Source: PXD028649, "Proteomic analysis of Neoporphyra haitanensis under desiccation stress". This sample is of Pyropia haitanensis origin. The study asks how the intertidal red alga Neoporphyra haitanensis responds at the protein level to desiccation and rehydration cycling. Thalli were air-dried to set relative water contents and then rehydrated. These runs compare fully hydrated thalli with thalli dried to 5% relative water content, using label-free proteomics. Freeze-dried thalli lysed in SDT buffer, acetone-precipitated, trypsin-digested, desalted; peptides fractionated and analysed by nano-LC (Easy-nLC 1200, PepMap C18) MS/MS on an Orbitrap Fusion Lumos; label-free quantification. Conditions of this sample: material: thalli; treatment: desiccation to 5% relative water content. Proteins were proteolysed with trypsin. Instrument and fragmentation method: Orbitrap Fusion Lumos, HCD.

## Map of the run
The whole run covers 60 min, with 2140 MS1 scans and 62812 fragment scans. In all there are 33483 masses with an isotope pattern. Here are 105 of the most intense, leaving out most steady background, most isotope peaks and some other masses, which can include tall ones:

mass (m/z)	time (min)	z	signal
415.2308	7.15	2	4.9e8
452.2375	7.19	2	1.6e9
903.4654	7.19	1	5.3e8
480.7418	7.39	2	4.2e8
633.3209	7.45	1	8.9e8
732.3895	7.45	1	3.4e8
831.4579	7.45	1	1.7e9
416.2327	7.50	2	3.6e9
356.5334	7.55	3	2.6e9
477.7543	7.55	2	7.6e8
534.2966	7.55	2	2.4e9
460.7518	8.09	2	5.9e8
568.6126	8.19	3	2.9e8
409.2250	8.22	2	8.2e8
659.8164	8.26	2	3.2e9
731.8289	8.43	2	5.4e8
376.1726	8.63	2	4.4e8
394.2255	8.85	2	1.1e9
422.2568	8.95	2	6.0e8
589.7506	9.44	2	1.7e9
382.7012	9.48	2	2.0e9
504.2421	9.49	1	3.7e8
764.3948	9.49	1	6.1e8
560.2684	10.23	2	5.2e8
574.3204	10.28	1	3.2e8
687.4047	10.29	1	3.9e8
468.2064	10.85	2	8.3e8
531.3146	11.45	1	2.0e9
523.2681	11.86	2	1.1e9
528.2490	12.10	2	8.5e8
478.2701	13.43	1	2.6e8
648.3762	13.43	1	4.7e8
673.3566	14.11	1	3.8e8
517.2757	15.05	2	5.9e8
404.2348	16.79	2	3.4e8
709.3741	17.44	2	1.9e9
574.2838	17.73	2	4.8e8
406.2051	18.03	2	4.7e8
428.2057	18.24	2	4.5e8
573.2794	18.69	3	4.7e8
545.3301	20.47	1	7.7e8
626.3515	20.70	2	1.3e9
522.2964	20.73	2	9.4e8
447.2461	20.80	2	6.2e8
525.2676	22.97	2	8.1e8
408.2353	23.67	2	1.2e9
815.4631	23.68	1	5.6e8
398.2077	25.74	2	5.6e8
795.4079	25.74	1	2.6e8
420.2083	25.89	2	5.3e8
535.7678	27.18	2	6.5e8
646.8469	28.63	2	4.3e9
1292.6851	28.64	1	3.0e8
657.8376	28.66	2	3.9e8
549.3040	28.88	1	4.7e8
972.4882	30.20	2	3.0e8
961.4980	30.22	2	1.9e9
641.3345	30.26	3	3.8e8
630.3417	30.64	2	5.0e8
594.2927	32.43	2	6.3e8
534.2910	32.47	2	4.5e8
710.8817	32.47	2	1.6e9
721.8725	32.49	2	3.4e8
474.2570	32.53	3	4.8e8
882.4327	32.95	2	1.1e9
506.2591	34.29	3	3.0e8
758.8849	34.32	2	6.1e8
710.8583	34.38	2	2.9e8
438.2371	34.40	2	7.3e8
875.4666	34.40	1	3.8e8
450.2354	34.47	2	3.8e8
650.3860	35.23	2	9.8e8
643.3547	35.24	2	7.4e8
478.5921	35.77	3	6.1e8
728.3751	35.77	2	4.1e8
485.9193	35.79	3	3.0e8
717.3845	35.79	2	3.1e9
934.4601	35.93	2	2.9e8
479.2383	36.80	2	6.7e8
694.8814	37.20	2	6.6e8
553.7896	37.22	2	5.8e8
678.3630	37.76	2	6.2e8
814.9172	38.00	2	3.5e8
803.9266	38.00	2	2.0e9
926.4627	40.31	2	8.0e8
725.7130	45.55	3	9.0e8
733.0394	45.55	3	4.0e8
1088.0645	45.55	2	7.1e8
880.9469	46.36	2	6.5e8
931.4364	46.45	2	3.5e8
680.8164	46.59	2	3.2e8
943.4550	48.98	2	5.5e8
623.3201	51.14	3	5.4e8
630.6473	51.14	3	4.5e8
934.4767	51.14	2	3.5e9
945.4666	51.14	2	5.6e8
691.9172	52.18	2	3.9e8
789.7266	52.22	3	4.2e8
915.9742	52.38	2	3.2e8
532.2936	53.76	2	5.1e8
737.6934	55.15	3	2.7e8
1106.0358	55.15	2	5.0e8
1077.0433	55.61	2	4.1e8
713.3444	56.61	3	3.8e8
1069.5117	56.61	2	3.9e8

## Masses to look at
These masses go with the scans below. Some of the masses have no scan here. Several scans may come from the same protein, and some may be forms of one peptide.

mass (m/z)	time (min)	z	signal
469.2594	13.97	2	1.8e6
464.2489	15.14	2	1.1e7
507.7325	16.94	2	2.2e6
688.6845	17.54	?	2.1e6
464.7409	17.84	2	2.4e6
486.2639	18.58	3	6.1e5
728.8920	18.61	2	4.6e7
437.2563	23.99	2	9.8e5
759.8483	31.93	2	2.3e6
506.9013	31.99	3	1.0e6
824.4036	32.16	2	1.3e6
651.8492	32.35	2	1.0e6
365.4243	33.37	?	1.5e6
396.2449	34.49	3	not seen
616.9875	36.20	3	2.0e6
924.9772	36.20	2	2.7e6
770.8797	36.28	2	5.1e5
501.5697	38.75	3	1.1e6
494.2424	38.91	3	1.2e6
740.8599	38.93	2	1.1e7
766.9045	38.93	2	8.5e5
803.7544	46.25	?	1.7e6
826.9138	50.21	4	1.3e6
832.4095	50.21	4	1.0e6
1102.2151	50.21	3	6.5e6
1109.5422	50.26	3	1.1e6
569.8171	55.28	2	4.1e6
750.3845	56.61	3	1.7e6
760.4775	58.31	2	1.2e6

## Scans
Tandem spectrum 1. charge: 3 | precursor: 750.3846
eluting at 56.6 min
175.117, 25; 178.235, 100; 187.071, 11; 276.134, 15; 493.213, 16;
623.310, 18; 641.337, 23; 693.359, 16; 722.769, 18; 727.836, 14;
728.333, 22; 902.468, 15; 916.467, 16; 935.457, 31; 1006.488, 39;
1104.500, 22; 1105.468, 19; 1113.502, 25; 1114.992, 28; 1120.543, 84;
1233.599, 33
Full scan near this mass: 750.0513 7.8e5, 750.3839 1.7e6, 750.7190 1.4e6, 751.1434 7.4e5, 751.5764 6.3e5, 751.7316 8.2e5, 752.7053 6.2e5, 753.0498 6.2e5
Peak labels: 175.117 = y1, 276.134 = internal FQ, 623.310 = b6-H2O, 641.337 = b6, 693.359 = y5, 916.467 = b8, 935.457 = y7, 1006.488 = y8, 1120.543 = y9, 1233.599 = y10
Candidate sequences:
- QTNPSLFQVINANQEEFLR picked at isotope +1 (good)
Protein: Uncharacterized protein (I4F81_002716, A0ACC3BRJ2, Pyropia yezoensis)

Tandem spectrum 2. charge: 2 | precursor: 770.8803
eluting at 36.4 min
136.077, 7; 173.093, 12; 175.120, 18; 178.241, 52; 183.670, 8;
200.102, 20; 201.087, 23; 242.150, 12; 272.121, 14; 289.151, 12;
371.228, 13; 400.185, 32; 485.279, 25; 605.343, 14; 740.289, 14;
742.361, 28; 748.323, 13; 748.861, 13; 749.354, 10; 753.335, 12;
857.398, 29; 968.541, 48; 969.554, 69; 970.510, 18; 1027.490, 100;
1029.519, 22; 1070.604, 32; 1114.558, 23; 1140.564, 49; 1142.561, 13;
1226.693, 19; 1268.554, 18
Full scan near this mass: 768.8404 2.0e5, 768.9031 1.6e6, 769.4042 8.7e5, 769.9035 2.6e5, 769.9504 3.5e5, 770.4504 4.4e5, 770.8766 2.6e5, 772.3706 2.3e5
Peak labels: 136.077 = immonium Y, 173.093 = a2, 175.120 = y1, 201.087 = b2, 272.121 = b3, 400.185 = b4, 742.361 = y6, 857.398 = y7, 1027.490 = y9, 1140.564 = y10
Candidate sequences:
- AEAQIGLDTYTAMR picked at isotope +1 (firm)
Protein: Uncharacterized protein (I4F81_006020, A0ACC3C0D9, Pyropia yezoensis)

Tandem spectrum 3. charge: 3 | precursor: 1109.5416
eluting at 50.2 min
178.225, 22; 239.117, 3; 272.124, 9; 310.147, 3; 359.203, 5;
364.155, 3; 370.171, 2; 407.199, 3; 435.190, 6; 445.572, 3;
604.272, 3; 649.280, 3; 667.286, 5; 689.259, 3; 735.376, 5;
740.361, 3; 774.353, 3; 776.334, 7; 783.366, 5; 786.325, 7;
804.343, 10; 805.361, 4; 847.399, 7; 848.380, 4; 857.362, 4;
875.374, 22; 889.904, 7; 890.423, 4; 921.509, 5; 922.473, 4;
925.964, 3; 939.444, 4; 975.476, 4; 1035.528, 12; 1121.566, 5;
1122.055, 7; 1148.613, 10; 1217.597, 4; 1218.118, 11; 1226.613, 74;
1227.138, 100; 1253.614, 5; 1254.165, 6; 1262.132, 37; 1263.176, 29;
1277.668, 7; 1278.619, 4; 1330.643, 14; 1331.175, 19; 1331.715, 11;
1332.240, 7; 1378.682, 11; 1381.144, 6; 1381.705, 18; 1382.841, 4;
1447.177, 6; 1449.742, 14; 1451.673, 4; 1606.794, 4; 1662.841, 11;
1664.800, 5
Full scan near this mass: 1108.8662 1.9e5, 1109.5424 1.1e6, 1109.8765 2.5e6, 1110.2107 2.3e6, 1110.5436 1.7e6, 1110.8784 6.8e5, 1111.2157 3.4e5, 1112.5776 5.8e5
Peak labels: no ion series assigned
Candidate sequences: no confident match

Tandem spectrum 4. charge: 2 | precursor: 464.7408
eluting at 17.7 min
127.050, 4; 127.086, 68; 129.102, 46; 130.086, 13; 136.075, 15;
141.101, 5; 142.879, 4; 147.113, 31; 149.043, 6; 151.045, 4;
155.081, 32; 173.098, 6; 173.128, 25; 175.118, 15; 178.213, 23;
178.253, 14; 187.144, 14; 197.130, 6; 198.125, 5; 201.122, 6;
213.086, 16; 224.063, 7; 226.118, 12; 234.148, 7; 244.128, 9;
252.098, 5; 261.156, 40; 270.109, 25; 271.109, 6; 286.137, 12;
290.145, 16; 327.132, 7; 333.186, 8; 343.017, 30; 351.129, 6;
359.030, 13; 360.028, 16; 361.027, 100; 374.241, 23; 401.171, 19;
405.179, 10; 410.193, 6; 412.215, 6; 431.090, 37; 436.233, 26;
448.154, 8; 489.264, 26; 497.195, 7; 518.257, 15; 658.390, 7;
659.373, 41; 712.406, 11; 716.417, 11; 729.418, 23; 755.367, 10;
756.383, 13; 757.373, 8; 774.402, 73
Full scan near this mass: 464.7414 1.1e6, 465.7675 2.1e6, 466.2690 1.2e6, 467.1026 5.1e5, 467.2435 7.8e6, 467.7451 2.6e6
Peak labels: 127.086 = a2, 129.102 = y1-H2O, 130.086 = y1-NH3, 147.113 = y1, 155.081 = b2, 213.086 = internal PN[Deamidated], 244.128 = y2-NH3, 252.098 = b3-H2O, 261.156 = y2, 270.109 = b3, 327.132 = b4, 374.241 = y3, 401.171 = internal N[Deamidated]GLD, 436.233 = y8²⁺, 489.264 = y4, 659.373 = y6, 756.383 = y7-H2O, 757.373 = y7-NH3, 774.402 = y7
Candidate sequences:
- GPN[Deamidated]GLDLNK (firm)
Protein: Photosystem II CP43 reaction center protein (psbC, Q1XDD1, Pyropia yezoensis)

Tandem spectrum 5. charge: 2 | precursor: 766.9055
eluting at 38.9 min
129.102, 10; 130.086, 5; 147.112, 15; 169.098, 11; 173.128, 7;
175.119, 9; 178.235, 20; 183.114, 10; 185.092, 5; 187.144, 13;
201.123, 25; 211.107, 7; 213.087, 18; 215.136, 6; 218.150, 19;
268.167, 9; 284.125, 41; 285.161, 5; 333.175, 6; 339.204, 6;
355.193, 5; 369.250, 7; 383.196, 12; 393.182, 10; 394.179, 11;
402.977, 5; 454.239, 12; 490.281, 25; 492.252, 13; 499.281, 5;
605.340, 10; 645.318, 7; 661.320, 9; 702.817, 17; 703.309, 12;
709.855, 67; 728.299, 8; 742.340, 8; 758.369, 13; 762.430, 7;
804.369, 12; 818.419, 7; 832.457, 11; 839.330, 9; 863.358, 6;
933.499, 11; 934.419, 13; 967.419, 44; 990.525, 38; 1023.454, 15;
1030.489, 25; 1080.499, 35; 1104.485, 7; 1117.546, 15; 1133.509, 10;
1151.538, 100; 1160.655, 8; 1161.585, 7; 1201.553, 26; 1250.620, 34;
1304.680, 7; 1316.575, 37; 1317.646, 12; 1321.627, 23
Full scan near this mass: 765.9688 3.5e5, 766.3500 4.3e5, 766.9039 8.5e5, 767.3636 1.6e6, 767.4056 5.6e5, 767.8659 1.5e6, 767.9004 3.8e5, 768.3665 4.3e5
Peak labels: 129.102 = y1-H2O, 130.086 = y1-NH3, 147.112 = y1, 201.123 = a2, 211.107 = b2-H2O, 393.182 = y3, 492.252 = y4, 605.340 = y5, 832.457 = y8, 933.499 = y9, 990.525 = y10, 1160.655 = y12, 1304.680 = y14
Candidate sequences:
- EVGSGLGTAGVIVMDK (firm)
Protein: Uncharacterized protein (I4F81_012620, A0ACC3CJ77, Pyropia yezoensis)

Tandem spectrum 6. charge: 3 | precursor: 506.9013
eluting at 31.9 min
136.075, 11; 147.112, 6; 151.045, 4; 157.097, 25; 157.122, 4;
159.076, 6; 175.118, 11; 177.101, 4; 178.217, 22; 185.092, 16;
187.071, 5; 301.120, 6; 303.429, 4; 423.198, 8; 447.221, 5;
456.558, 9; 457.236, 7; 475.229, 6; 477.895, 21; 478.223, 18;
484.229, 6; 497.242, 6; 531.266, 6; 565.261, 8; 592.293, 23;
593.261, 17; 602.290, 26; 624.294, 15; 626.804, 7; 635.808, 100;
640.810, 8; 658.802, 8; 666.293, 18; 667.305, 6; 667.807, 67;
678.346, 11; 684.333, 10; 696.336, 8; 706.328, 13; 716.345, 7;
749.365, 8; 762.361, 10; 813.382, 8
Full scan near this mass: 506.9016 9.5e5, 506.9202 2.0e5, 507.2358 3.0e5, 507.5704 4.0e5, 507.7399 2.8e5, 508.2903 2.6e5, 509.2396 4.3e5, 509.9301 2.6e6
Peak labels: 157.097 = a2, 175.118 = y1, 185.092 = b2, 423.198 = y3, 477.895 = y13³⁺, 565.261 = a6, 592.293 = y11-CH4SO²⁺, 593.261 = b6, 602.290 = y6-CH4SO, 624.294 = y11²⁺, 635.808 = y12-CH4SO²⁺, 658.802 = y12-H2O²⁺, 666.293 = y6, 667.807 = y12²⁺, 678.346 = a7, 684.333 = y13-CH4SO²⁺, 706.328 = b7, 716.345 = y13²⁺, 749.365 = y7-CH4SO
Candidate sequences:
- SPSGEIIFGGETM[Oxidation]R with a sodium ion in place of a proton (+21.982 Da); the site is not settled (good)
Protein: Photosystem II CP43 reaction center protein (psbC, Q1XDD1, Pyropia yezoensis)

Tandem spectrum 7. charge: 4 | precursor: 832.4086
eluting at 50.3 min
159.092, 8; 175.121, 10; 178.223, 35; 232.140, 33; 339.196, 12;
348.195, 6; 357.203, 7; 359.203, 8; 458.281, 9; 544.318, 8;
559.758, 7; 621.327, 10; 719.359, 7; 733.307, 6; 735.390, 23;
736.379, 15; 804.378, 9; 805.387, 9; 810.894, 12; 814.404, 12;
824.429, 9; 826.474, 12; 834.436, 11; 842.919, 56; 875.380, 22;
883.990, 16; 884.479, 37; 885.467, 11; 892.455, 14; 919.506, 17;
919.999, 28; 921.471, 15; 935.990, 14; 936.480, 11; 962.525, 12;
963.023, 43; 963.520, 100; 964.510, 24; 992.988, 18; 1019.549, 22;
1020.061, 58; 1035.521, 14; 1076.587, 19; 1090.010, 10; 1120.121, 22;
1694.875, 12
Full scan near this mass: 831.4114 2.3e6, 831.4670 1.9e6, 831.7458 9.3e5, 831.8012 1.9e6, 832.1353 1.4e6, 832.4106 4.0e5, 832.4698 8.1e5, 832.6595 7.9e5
Peak labels: 175.121 = y1, 359.203 = y3, 458.281 = y4, 621.327 = y5, 735.390 = y6, 805.387 = y15-H2O²⁺, 814.404 = y15²⁺, 834.436 = y7, 842.919 = y16²⁺, 875.380 = b8, 892.455 = y17²⁺, 921.471 = y8, 992.988 = y19²⁺, 1035.521 = y9, 1090.010 = b22²⁺
Candidate sequences:
- AAEYMTHAPLGSLNSVGGVATEINSVNYVSPR + a sodium ion in place of a proton (+21.982 Da) (site open) (tentative)
Protein: Photosystem II CP43 reaction center protein (psbC, Q1XDD1, Pyropia yezoensis), if the peptide is right

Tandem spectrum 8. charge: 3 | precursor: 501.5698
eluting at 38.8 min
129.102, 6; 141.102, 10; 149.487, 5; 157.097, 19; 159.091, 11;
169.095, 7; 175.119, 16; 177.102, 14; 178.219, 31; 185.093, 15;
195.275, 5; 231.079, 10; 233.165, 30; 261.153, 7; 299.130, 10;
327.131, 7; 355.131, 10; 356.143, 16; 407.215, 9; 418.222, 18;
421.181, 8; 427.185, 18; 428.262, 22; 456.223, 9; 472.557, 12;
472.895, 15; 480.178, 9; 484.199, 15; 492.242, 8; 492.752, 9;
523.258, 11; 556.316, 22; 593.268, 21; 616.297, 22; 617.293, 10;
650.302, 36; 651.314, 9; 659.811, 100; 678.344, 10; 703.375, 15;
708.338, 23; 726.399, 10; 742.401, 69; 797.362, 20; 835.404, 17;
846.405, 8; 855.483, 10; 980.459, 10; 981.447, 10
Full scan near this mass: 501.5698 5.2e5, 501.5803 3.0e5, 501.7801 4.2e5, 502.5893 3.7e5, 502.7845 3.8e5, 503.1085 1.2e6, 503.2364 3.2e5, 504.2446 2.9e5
Against scan 6, this peptide measures about 15.99 Da lighter. Recurring here: that scan's b2 and y1. Moved by the same mass, divided by the ion's charge: that scan's y3 to 407.215, y6 to 650.302, y11²⁺ to 616.297, y12²⁺ to 659.811, y13²⁺ to 708.338.
Peak labels: 157.097 = a2, 175.119 = y1, 185.093 = b2, 407.215 = y3, 480.178 = b5, 593.268 = y5, 616.297 = y11²⁺, 650.302 = y6, 659.811 = y12²⁺, 708.338 = y13²⁺, 797.362 = y7, 835.404 = b8-H2O
Candidate sequences:
- SPSGEIIFGGETMR, carrying a sodium ion in place of a proton (+21.982 Da) at an undetermined site (good)
Protein: Photosystem II CP43 reaction center protein (psbC, Q1XDD1, Pyropia yezoensis)

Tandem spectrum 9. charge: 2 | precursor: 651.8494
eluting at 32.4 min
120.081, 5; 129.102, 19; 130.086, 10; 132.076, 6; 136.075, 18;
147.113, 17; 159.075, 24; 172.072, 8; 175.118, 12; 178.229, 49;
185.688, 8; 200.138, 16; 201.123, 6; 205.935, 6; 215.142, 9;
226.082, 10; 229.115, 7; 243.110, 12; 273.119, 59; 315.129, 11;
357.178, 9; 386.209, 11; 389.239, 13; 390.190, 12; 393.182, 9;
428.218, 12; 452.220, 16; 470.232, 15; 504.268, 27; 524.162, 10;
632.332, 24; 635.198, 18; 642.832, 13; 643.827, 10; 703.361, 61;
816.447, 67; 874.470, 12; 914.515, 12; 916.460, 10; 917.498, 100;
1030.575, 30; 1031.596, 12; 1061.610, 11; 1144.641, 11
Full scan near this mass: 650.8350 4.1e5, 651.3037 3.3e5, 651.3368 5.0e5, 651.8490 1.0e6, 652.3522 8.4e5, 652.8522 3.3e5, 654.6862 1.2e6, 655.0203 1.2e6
Peak labels: 129.102 = y1-H2O, 130.086 = y1-NH3, 147.113 = y1, 159.075 = b2, 172.072 = internal GN, 273.119 = b3, 315.129 = internal AQD, 357.178 = internal QDL, 386.209 = b4, 389.239 = y3, 470.232 = b5-NH3, 504.268 = y4, 632.332 = y5, 642.832 = p-H2O²⁺, 703.361 = y6, 816.447 = y7, 917.498 = y8, 1030.575 = y9, 1144.641 = y10
Candidate sequences:
- TGNLTLAQDLEK (firm)
Protein: Probable ATP-dependent transporter ycf16 (ycf16, M9PR56, Pyropia haitanensis)

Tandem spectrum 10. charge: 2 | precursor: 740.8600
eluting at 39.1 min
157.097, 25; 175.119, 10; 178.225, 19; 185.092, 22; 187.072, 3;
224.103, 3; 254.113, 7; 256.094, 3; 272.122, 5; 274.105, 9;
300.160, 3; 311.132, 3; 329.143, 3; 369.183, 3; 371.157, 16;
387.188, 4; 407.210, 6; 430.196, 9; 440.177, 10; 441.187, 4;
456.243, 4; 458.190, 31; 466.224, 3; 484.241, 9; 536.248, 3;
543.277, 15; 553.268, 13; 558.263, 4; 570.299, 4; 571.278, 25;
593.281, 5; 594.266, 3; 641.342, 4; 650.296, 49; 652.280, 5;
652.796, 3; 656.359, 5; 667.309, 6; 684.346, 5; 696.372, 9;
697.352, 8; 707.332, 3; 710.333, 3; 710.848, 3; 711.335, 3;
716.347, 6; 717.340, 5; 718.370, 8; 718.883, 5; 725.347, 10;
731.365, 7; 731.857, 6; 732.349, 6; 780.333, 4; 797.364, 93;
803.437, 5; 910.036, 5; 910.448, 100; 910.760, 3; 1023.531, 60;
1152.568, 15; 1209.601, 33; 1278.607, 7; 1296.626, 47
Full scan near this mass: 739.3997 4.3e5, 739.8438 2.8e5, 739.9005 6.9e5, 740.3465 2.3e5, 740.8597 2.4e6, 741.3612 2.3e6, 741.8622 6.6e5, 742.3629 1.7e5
Against scan 8, this peptide measures about 21.98 Da lighter. Recurring here: that scan's b2, y1, y3, y5, y6 and y7. Shifted by that mass, divided by the ion's charge: scan 8's b5 to 458.190, y13²⁺ to 697.352.
Peak labels: 157.097 = a2, 175.119 = y1, 185.092 = b2, 187.072 = internal GE, 254.113 = b3-H2O, 256.094 = internal SGE-H2O, 272.122 = b3, 274.105 = internal SGE, 311.132 = b4-H2O, 329.143 = b4, 371.157 = internal PSGE, 387.188 = internal SGEI, 407.210 = y3, 430.196 = a5, 440.177 = b5-H2O, 458.190 = b5, 484.241 = internal PSGEI, 536.248 = y4, 543.277 = a6, 553.268 = b6-H2O, 571.278 = b6, 593.281 = y5, 650.296 = y6, 656.359 = a7, 684.346 = b7, 697.352 = y13²⁺, 731.857 = p-H2O²⁺, 732.349 = p-NH3²⁺, 780.333 = y7-NH3, 797.364 = y7, 910.448 = y8, 1023.531 = y9, 1152.568 = y10, 1209.601 = y11, 1278.607 = y12-H2O, 1296.626 = y12
Candidate sequences:
- SPSGEIIFGGETMR (firm)
Protein: Photosystem II CP43 reaction center protein (psbC, Q1XDD1, Pyropia yezoensis)

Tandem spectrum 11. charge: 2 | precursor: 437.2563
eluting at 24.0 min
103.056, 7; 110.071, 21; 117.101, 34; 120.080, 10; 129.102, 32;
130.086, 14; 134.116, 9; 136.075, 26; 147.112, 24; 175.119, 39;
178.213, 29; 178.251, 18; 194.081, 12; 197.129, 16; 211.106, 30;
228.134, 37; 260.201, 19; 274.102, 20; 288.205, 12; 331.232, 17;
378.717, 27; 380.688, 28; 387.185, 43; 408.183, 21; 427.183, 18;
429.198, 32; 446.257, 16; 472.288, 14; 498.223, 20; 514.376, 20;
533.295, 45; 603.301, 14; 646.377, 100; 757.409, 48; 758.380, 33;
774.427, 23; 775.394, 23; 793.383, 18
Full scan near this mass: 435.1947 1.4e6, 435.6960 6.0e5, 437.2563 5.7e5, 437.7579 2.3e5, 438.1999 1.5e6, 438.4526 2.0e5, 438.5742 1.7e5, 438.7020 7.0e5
Peak labels: 129.102 = y1-H2O, 130.086 = y1-NH3, 147.112 = y1, 211.106 = b2-NH3, 228.134 = b2, 260.201 = y2, 274.102 = internal SDA, 331.232 = y3, 378.717 = y7-H2O²⁺, 387.185 = internal LSDA, 446.257 = y4, 533.295 = y5, 646.377 = y6, 757.409 = y7-NH3, 774.427 = y7
Candidate sequences:
- VQLSDALK (firm)
Protein: Uncharacterized protein (I4F81_002033, A0ACC3BPK8, Pyropia yezoensis)

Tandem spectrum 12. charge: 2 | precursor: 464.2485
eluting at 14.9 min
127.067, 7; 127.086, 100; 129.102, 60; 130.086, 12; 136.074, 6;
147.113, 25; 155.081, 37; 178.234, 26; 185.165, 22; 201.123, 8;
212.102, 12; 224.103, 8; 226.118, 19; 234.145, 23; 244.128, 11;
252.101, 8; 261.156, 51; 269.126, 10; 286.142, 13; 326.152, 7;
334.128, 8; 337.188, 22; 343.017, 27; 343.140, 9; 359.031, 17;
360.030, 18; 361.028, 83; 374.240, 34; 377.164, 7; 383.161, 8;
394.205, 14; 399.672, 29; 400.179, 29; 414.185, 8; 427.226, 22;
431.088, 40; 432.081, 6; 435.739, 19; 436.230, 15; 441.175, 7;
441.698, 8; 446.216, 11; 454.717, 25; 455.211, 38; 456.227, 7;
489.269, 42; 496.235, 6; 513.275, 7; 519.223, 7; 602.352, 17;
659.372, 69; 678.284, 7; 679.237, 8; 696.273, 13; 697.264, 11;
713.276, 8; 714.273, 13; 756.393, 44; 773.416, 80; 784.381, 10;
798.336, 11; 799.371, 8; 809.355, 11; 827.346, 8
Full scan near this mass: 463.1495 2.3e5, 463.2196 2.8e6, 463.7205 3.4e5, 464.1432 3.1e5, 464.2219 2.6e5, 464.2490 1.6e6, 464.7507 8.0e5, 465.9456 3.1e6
Compared with scan 4, this peptide measures about 0.98 Da lighter. Shared peaks include scan 4's b2, y1, y2, y3, y4 and y6. Shifted by that mass, divided by the ion's charge: scan 4's b3 to 269.126, y7 to 773.416, y8²⁺ to 435.739.
Peak labels: 127.086 = a2, 129.102 = y1-H2O, 130.086 = y1-NH3, 147.113 = y1, 155.081 = b2, 212.102 = internal PN, 244.128 = y2-NH3, 252.101 = b3-NH3, 261.156 = y2, 269.126 = b3, 286.142 = internal GLD, 374.240 = y3, 427.226 = y8-NH3²⁺, 435.739 = y8²⁺, 489.269 = y4, 602.352 = y5, 659.372 = y6, 756.393 = y7-NH3, 773.416 = y7
Candidate sequences:
- GPNGLDLNK (firm)
Protein: Photosystem II CP43 reaction center protein (psbC, Q1XDD1, Pyropia yezoensis)

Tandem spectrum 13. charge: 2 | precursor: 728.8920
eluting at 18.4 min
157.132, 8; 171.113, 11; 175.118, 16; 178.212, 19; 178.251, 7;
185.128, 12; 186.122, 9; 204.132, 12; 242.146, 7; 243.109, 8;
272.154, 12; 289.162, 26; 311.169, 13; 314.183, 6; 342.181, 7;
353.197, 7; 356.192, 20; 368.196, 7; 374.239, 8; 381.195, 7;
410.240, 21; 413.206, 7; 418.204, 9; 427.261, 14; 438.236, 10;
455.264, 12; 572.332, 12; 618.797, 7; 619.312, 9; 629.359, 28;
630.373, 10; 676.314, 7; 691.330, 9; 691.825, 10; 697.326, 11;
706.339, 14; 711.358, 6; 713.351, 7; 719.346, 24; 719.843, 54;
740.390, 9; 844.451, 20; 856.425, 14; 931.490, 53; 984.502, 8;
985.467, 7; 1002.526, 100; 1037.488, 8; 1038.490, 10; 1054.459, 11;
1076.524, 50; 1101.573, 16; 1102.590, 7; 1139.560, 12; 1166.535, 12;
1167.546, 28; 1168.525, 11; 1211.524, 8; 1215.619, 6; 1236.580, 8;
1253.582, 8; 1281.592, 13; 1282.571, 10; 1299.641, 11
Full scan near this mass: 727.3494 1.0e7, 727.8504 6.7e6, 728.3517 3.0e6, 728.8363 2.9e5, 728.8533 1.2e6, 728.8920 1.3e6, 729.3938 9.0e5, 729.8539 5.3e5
Peak labels: 171.113 = b2, 186.122 = y2-H2O, 204.132 = y2, 242.146 = b3, 243.109 = internal GAN, 356.192 = b4, 374.239 = y4, 438.236 = b5-NH3, 455.264 = b5, 572.332 = y6, 629.359 = y7, 740.390 = y8-NH3, 844.451 = y9, 931.490 = y10, 984.502 = y11-H2O, 1002.526 = y11, 1101.573 = y12, 1215.619 = y13
Candidate sequences:
- LGANVASSQGPTGLGK (firm)
Protein: Photosystem II CP43 reaction center protein (psbC, Q1XDD1, Pyropia yezoensis)

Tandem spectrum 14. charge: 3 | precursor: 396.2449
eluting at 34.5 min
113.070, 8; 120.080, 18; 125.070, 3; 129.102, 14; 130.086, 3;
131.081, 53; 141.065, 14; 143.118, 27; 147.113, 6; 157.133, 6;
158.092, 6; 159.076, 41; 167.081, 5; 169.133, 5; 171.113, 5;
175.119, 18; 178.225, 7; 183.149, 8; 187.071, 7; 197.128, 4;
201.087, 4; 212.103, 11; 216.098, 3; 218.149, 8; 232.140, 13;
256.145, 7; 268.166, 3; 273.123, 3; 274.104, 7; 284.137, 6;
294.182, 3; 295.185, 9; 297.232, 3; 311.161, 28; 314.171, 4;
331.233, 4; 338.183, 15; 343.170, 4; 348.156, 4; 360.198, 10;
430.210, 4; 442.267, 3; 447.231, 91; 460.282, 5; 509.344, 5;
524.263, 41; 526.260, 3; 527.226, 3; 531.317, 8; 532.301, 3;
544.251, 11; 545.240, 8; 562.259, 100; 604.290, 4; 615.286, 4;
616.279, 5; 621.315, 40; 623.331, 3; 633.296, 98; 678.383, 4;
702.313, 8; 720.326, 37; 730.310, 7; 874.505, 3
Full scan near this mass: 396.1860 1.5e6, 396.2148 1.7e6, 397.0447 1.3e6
Peak labels: 120.080 = immonium F, 129.102 = y1-H2O, 130.086 = y1-NH3, 147.113 = y1, 157.133 = a2, 197.128 = b4-NH3²⁺, 218.149 = y2, 331.233 = y3, 442.267 = y4-H2O, 460.282 = y4, 509.344 = b5, 531.317 = y5, 678.383 = y6, 874.505 = y8
Candidate sequences:
- ALKPVFAELAK (good)
Protein: Uncharacterized protein (I4F81_011927, A0ACC3CI49, Pyropia yezoensis)

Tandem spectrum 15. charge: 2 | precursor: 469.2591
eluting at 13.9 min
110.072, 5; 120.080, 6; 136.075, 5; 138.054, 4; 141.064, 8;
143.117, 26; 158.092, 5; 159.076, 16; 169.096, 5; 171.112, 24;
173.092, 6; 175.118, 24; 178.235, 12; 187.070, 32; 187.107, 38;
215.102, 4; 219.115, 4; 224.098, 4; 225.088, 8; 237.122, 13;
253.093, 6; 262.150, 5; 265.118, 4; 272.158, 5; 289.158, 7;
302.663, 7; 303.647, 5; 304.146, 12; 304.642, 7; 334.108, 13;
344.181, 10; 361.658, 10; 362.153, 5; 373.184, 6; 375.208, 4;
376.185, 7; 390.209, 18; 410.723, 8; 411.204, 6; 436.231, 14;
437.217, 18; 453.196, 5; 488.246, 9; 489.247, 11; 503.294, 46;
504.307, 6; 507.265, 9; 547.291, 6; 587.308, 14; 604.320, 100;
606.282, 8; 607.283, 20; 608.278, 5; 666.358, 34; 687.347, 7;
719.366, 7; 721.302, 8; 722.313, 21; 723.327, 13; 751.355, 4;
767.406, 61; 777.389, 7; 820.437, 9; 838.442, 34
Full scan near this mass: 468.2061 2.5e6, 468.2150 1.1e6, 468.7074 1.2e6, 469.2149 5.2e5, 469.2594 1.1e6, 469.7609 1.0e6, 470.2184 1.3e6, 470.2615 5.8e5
Peak labels: 136.075 = immonium Y, 143.117 = a2, 158.092 = y1-NH3, 171.112 = b2, 175.118 = y1, 262.150 = y2, 272.158 = b3, 373.184 = y3-NH3, 390.209 = y3, 410.723 = y7-H2O²⁺, 411.204 = y7-NH3²⁺, 503.294 = y4, 666.358 = y5, 767.406 = y6, 820.437 = y7-H2O, 838.442 = y7
Candidate sequences:
- VATYLQSR (firm)
Protein: Uncharacterized protein (I4F81_009605, A0ACC3CBE3, Pyropia yezoensis)

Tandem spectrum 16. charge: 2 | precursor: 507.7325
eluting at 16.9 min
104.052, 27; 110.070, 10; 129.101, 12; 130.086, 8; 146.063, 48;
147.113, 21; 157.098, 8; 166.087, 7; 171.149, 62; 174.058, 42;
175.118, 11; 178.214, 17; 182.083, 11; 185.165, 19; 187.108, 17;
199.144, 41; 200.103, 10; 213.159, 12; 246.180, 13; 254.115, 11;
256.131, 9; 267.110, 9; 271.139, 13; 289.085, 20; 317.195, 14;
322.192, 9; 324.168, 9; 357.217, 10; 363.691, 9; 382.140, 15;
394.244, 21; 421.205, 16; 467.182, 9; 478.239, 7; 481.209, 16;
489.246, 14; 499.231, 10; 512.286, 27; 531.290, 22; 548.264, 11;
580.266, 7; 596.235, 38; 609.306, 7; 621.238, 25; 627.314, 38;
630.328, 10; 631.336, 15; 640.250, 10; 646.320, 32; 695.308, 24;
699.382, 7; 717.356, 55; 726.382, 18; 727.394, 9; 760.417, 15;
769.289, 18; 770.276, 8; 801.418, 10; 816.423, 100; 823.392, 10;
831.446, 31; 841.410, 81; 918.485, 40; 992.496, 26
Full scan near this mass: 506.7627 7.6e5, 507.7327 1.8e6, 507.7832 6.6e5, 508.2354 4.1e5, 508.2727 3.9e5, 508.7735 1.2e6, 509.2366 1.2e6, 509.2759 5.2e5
Peak labels: 104.052 = immonium M, 110.070 = immonium H, 129.101 = y1-H2O, 130.086 = y1-NH3, 146.063 = a1, 147.113 = y1, 174.058 = b1, 246.180 = y2, 289.085 = b2, 357.217 = y3-H2O, 363.691 = y6²⁺, 421.205 = y7²⁺, 481.209 = internal VDHE, 512.286 = y4, 609.306 = y5-H2O, 627.314 = y5, 640.250 = b5, 726.382 = y6, 769.289 = b6, 823.392 = y7-H2O, 841.410 = y7
Candidate sequences:
- [Acetyl]-MDVDHEVK (firm)
Protein: Uncharacterized protein (I4F81_000011, A0ACC3BI03, Pyropia yezoensis)

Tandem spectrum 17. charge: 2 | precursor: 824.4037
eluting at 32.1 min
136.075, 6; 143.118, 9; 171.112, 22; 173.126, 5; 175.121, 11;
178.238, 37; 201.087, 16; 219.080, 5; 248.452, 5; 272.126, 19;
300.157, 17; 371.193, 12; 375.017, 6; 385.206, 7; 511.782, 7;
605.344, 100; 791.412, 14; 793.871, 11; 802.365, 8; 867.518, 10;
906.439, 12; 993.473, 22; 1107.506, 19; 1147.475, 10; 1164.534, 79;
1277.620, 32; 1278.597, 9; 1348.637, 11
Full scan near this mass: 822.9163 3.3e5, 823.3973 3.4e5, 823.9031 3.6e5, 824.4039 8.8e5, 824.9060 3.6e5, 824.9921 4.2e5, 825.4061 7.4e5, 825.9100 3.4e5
Peak labels: 136.075 = immonium Y, 143.118 = a2, 171.112 = b2, 175.121 = y1, 201.087 = internal AE, 272.126 = internal AEA, 300.157 = b3, 371.193 = b4, 605.344 = y5, 791.412 = y7, 906.439 = y8, 993.473 = y9, 1107.506 = y10, 1164.534 = y11, 1277.620 = y12, 1348.637 = y13
Candidate sequences:
- VAEALGNSDADPLGYR (firm)
Protein: Uncharacterized protein (I4F81_002716, A0ACC3BRJ2, Pyropia yezoensis)

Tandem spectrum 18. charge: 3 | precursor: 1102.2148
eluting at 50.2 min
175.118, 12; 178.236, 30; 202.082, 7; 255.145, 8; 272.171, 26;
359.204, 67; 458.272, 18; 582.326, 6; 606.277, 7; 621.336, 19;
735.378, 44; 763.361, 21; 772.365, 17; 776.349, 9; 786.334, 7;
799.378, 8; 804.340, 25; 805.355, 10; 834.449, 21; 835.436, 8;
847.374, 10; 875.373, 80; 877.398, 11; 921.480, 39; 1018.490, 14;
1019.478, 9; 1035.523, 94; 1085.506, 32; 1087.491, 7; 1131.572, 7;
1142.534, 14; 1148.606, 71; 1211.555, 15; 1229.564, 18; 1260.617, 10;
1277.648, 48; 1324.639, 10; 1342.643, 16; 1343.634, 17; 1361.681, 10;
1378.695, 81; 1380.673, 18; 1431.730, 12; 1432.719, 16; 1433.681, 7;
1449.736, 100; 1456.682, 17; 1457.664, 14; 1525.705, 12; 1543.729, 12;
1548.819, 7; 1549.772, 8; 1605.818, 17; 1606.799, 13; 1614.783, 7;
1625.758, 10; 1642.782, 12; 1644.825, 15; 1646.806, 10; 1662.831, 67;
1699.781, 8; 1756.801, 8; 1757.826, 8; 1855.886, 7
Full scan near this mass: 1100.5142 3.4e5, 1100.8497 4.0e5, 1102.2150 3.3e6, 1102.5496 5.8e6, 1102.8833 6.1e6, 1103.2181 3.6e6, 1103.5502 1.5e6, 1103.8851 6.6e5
Peak labels: 175.118 = y1, 202.082 = internal NS, 255.145 = y2-NH3, 272.171 = y2, 359.204 = y3, 458.272 = y4, 582.326 = internal PLGSLN, 606.277 = b12-H2O²⁺, 621.336 = y5, 735.378 = y6, 763.361 = b15-H2O²⁺, 772.365 = b15²⁺, 786.334 = b7-H2O, 804.340 = b7, 834.449 = y7, 847.374 = a8, 875.373 = b8, 921.480 = y8, 1018.490 = y9-NH3, 1035.523 = y9, 1085.506 = b10, 1131.572 = y10-NH3, 1142.534 = b11, 1148.606 = y10, 1211.555 = b12-H2O, 1229.564 = b12, 1260.617 = y11-NH3, 1277.648 = y11, 1324.639 = b13-H2O, 1342.643 = b13, 1361.681 = y12-NH3, 1378.695 = y12, 1431.730 = y13-H2O, 1432.719 = y13-NH3, 1449.736 = y13, 1456.682 = b14, 1525.705 = b15-H2O, 1543.729 = b15, 1548.819 = y14, 1605.818 = y15, 1625.758 = b16-NH3, 1642.782 = b16, 1644.825 = y16-H2O, 1662.831 = y16, 1855.886 = b19
Candidate sequences:
- AAEYMTHAPLGSLNSVGGVATEINSVNYVSPR (firm)
Protein: Photosystem II CP43 reaction center protein (psbC, Q1XDD1, Pyropia yezoensis)

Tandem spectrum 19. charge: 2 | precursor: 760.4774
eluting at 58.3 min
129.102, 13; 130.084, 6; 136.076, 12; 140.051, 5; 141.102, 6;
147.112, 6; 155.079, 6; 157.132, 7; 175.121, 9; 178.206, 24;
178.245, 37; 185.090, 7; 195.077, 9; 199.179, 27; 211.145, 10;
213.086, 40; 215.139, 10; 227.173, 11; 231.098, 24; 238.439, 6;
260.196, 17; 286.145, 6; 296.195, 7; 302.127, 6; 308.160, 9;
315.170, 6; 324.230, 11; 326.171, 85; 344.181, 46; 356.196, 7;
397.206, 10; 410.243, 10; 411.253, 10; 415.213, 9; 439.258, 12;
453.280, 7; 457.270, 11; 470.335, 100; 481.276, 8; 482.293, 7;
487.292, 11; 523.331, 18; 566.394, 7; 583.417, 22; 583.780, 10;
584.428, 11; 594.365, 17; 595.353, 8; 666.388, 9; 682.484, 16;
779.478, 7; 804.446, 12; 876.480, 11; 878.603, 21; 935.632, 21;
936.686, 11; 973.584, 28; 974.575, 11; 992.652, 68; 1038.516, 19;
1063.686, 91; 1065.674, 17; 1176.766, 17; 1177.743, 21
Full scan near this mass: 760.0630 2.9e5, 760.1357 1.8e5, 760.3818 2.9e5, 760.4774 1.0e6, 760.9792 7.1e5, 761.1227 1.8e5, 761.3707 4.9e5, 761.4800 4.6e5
Peak labels: 129.102 = y1-H2O, 130.084 = y1-NH3, 147.112 = y1, 199.179 = internal LI-CO, 211.145 = internal LP, 213.086 = b2-H2O, 215.139 = internal TL, 227.173 = internal LI, 231.098 = b2, 260.196 = y2, 296.195 = internal PVV, 324.230 = internal LPL, 326.171 = b3-H2O, 344.181 = b3, 439.258 = b4-H2O, 457.270 = b4, 470.335 = y4, 566.394 = y5-NH3, 583.417 = y5, 682.484 = y6, 878.603 = y8, 935.632 = y9, 992.652 = y10, 1063.686 = y11, 1176.766 = y12
Candidate sequences:
- ETLIAGGPVVLPLLK (firm)
Protein: Uncharacterized protein (I4F81_002033, A0ACC3BPK8, Pyropia yezoensis)

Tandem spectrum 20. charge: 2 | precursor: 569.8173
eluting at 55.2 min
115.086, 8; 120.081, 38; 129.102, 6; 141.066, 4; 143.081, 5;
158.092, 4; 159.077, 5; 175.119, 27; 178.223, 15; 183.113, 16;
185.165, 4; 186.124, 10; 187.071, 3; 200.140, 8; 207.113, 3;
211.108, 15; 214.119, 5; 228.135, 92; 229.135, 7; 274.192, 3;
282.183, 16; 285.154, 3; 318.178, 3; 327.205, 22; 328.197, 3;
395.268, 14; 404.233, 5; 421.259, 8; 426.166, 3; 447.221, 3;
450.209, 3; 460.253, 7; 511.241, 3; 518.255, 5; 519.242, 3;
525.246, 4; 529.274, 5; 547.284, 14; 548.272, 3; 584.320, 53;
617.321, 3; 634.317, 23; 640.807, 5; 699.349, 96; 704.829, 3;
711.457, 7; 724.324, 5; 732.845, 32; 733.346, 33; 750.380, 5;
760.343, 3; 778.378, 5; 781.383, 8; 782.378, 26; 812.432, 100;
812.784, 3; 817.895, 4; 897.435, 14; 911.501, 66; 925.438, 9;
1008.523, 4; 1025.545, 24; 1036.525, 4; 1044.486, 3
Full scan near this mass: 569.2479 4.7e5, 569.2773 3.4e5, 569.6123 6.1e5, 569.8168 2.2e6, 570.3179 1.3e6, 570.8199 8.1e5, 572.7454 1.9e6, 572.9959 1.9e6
Peak labels: 120.081 = immonium F, 158.092 = y1-NH3, 175.119 = y1, 186.124 = internal NV-CO, 200.140 = a2, 211.108 = b2-NH3, 214.119 = internal NV, 228.135 = b2, 327.205 = b3, 404.233 = y3-NH3, 421.259 = y3, 426.166 = internal DYF, 584.320 = y4, 699.349 = y5, 812.432 = y6, 911.501 = y7, 1008.523 = y8-NH3, 1025.545 = y8
Candidate sequences:
- LNVIDYFVR (firm)
Protein: Uncharacterized protein (I4F81_011927, A0ACC3CI49, Pyropia yezoensis)

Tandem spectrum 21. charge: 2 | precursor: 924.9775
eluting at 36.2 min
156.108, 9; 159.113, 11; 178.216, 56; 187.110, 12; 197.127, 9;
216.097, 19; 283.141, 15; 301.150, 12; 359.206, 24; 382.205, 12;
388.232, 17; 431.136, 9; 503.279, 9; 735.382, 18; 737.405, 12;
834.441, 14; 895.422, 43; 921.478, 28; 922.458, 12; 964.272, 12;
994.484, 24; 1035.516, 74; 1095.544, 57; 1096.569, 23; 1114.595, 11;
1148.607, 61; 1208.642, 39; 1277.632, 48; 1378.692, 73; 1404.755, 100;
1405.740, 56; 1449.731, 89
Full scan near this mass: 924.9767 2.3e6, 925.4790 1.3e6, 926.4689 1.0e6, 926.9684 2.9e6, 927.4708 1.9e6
Compared with scan 18, this peptide measures about 1455.68 Da lighter. Recurring here: scan 18's y6, y7, y8, y9, y10, y11, y12 and y13.
Peak labels: 159.113 = a2, 187.110 = b2, 283.141 = b4-H2O, 301.150 = b4, 359.206 = y3, 382.205 = b5-H2O, 735.382 = y6, 834.441 = y7, 921.478 = y8, 1035.516 = y9, 1096.569 = b12-H2O, 1114.595 = b12, 1148.607 = y10, 1277.632 = y11, 1378.692 = y12, 1449.731 = y13
Candidate sequences:
- SVGGVATEINSVNYVSPR (firm)
Protein: Photosystem II CP43 reaction center protein (psbC, Q1XDD1, Pyropia yezoensis)

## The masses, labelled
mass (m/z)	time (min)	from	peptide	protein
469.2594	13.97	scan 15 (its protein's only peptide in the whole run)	VATYLQSR	Uncharacterized protein (A0ACC3CBE3) (rests on one peptide)
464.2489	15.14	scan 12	GPNGLDLNK	psbC
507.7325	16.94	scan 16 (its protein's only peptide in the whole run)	[Acetyl]-MDVDHEVK	Uncharacterized protein (A0ACC3BI03) (rests on one peptide)
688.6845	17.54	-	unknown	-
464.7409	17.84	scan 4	GPN[Deamidated]GLDLNK	psbC
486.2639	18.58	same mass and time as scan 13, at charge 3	LGANVASSQGPTGLGK	psbC
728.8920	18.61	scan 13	LGANVASSQGPTGLGK	psbC
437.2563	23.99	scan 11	VQLSDALK	Uncharacterized protein (A0ACC3BPK8)
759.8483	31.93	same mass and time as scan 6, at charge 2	SPSGEIIFGGETM[Oxidation]R and a sodium ion in place of a proton (+21.982 Da), position not fixed by the fragments	psbC
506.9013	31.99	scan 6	SPSGEIIFGGETM[Oxidation]R plus a sodium ion in place of a proton (+21.982 Da), site not determined	psbC
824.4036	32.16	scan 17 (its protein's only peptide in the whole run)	VAEALGNSDADPLGYR	Uncharacterized protein (A0ACC3BRJ2) (rests on one peptide)
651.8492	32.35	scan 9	TGNLTLAQDLEK	ycf16
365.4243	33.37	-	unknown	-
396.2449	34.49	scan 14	ALKPVFAELAK	Uncharacterized protein (A0ACC3CI49)
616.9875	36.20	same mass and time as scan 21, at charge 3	SVGGVATEINSVNYVSPR	psbC
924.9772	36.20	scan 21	SVGGVATEINSVNYVSPR	psbC
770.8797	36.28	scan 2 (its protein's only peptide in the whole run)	AEAQIGLDTYTAMR picked at isotope +1	Uncharacterized protein (A0ACC3C0D9) (rests on one peptide)
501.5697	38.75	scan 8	SPSGEIIFGGETMR with a sodium ion in place of a proton (+21.982 Da) (unlocalised)	psbC
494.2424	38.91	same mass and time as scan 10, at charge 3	SPSGEIIFGGETMR	psbC
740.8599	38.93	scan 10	SPSGEIIFGGETMR	psbC
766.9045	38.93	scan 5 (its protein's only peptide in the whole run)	EVGSGLGTAGVIVMDK	Uncharacterized protein (A0ACC3CJ77) (rests on one peptide)
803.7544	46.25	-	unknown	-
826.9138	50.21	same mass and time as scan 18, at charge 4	AAEYMTHAPLGSLNSVGGVATEINSVNYVSPR	psbC
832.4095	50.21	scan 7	AAEYMTHAPLGSLNSVGGVATEINSVNYVSPR, carrying a sodium ion in place of a proton (+21.982 Da) at an undetermined site (only a guess)	psbC, if the peptide is right
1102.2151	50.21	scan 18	AAEYMTHAPLGSLNSVGGVATEINSVNYVSPR	psbC
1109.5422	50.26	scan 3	unknown	-
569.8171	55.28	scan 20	LNVIDYFVR	Uncharacterized protein (A0ACC3CI49)
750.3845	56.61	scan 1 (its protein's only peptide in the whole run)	QTNPSLFQVINANQEEFLR picked at isotope +1	Uncharacterized protein (A0ACC3BRJ2) (rests on one peptide)
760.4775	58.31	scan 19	ETLIAGGPVVLPLLK	Uncharacterized protein (A0ACC3BPK8)

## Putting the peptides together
- Scans 1 and 17: 2 peptides of Uncharacterized protein (I4F81_002716, A0ACC3BRJ2, Pyropia yezoensis). These scans cover residues 30-45 and 312-330 of its 452 residues.
- Scans 4, 6, 8, 10, 12, 13, 18 and 21: 5 peptides of Photosystem II CP43 reaction center protein (psbC, Q1XDD1, Pyropia yezoensis). These scans cover residues 339-354, 359-372, 386-394 and 407-438 of its 488 residues. Scan 7 may belong here too.
- Scans 11 and 19: 2 peptides of Uncharacterized protein (I4F81_002033, A0ACC3BPK8, Pyropia yezoensis). These scans cover residues 243-257 and 308-315 of its 509 residues.
- Scans 14 and 20: 2 peptides of Uncharacterized protein (I4F81_011927, A0ACC3CI49, Pyropia yezoensis). These scans cover residues 521-531 and 701-709 of its 772 residues.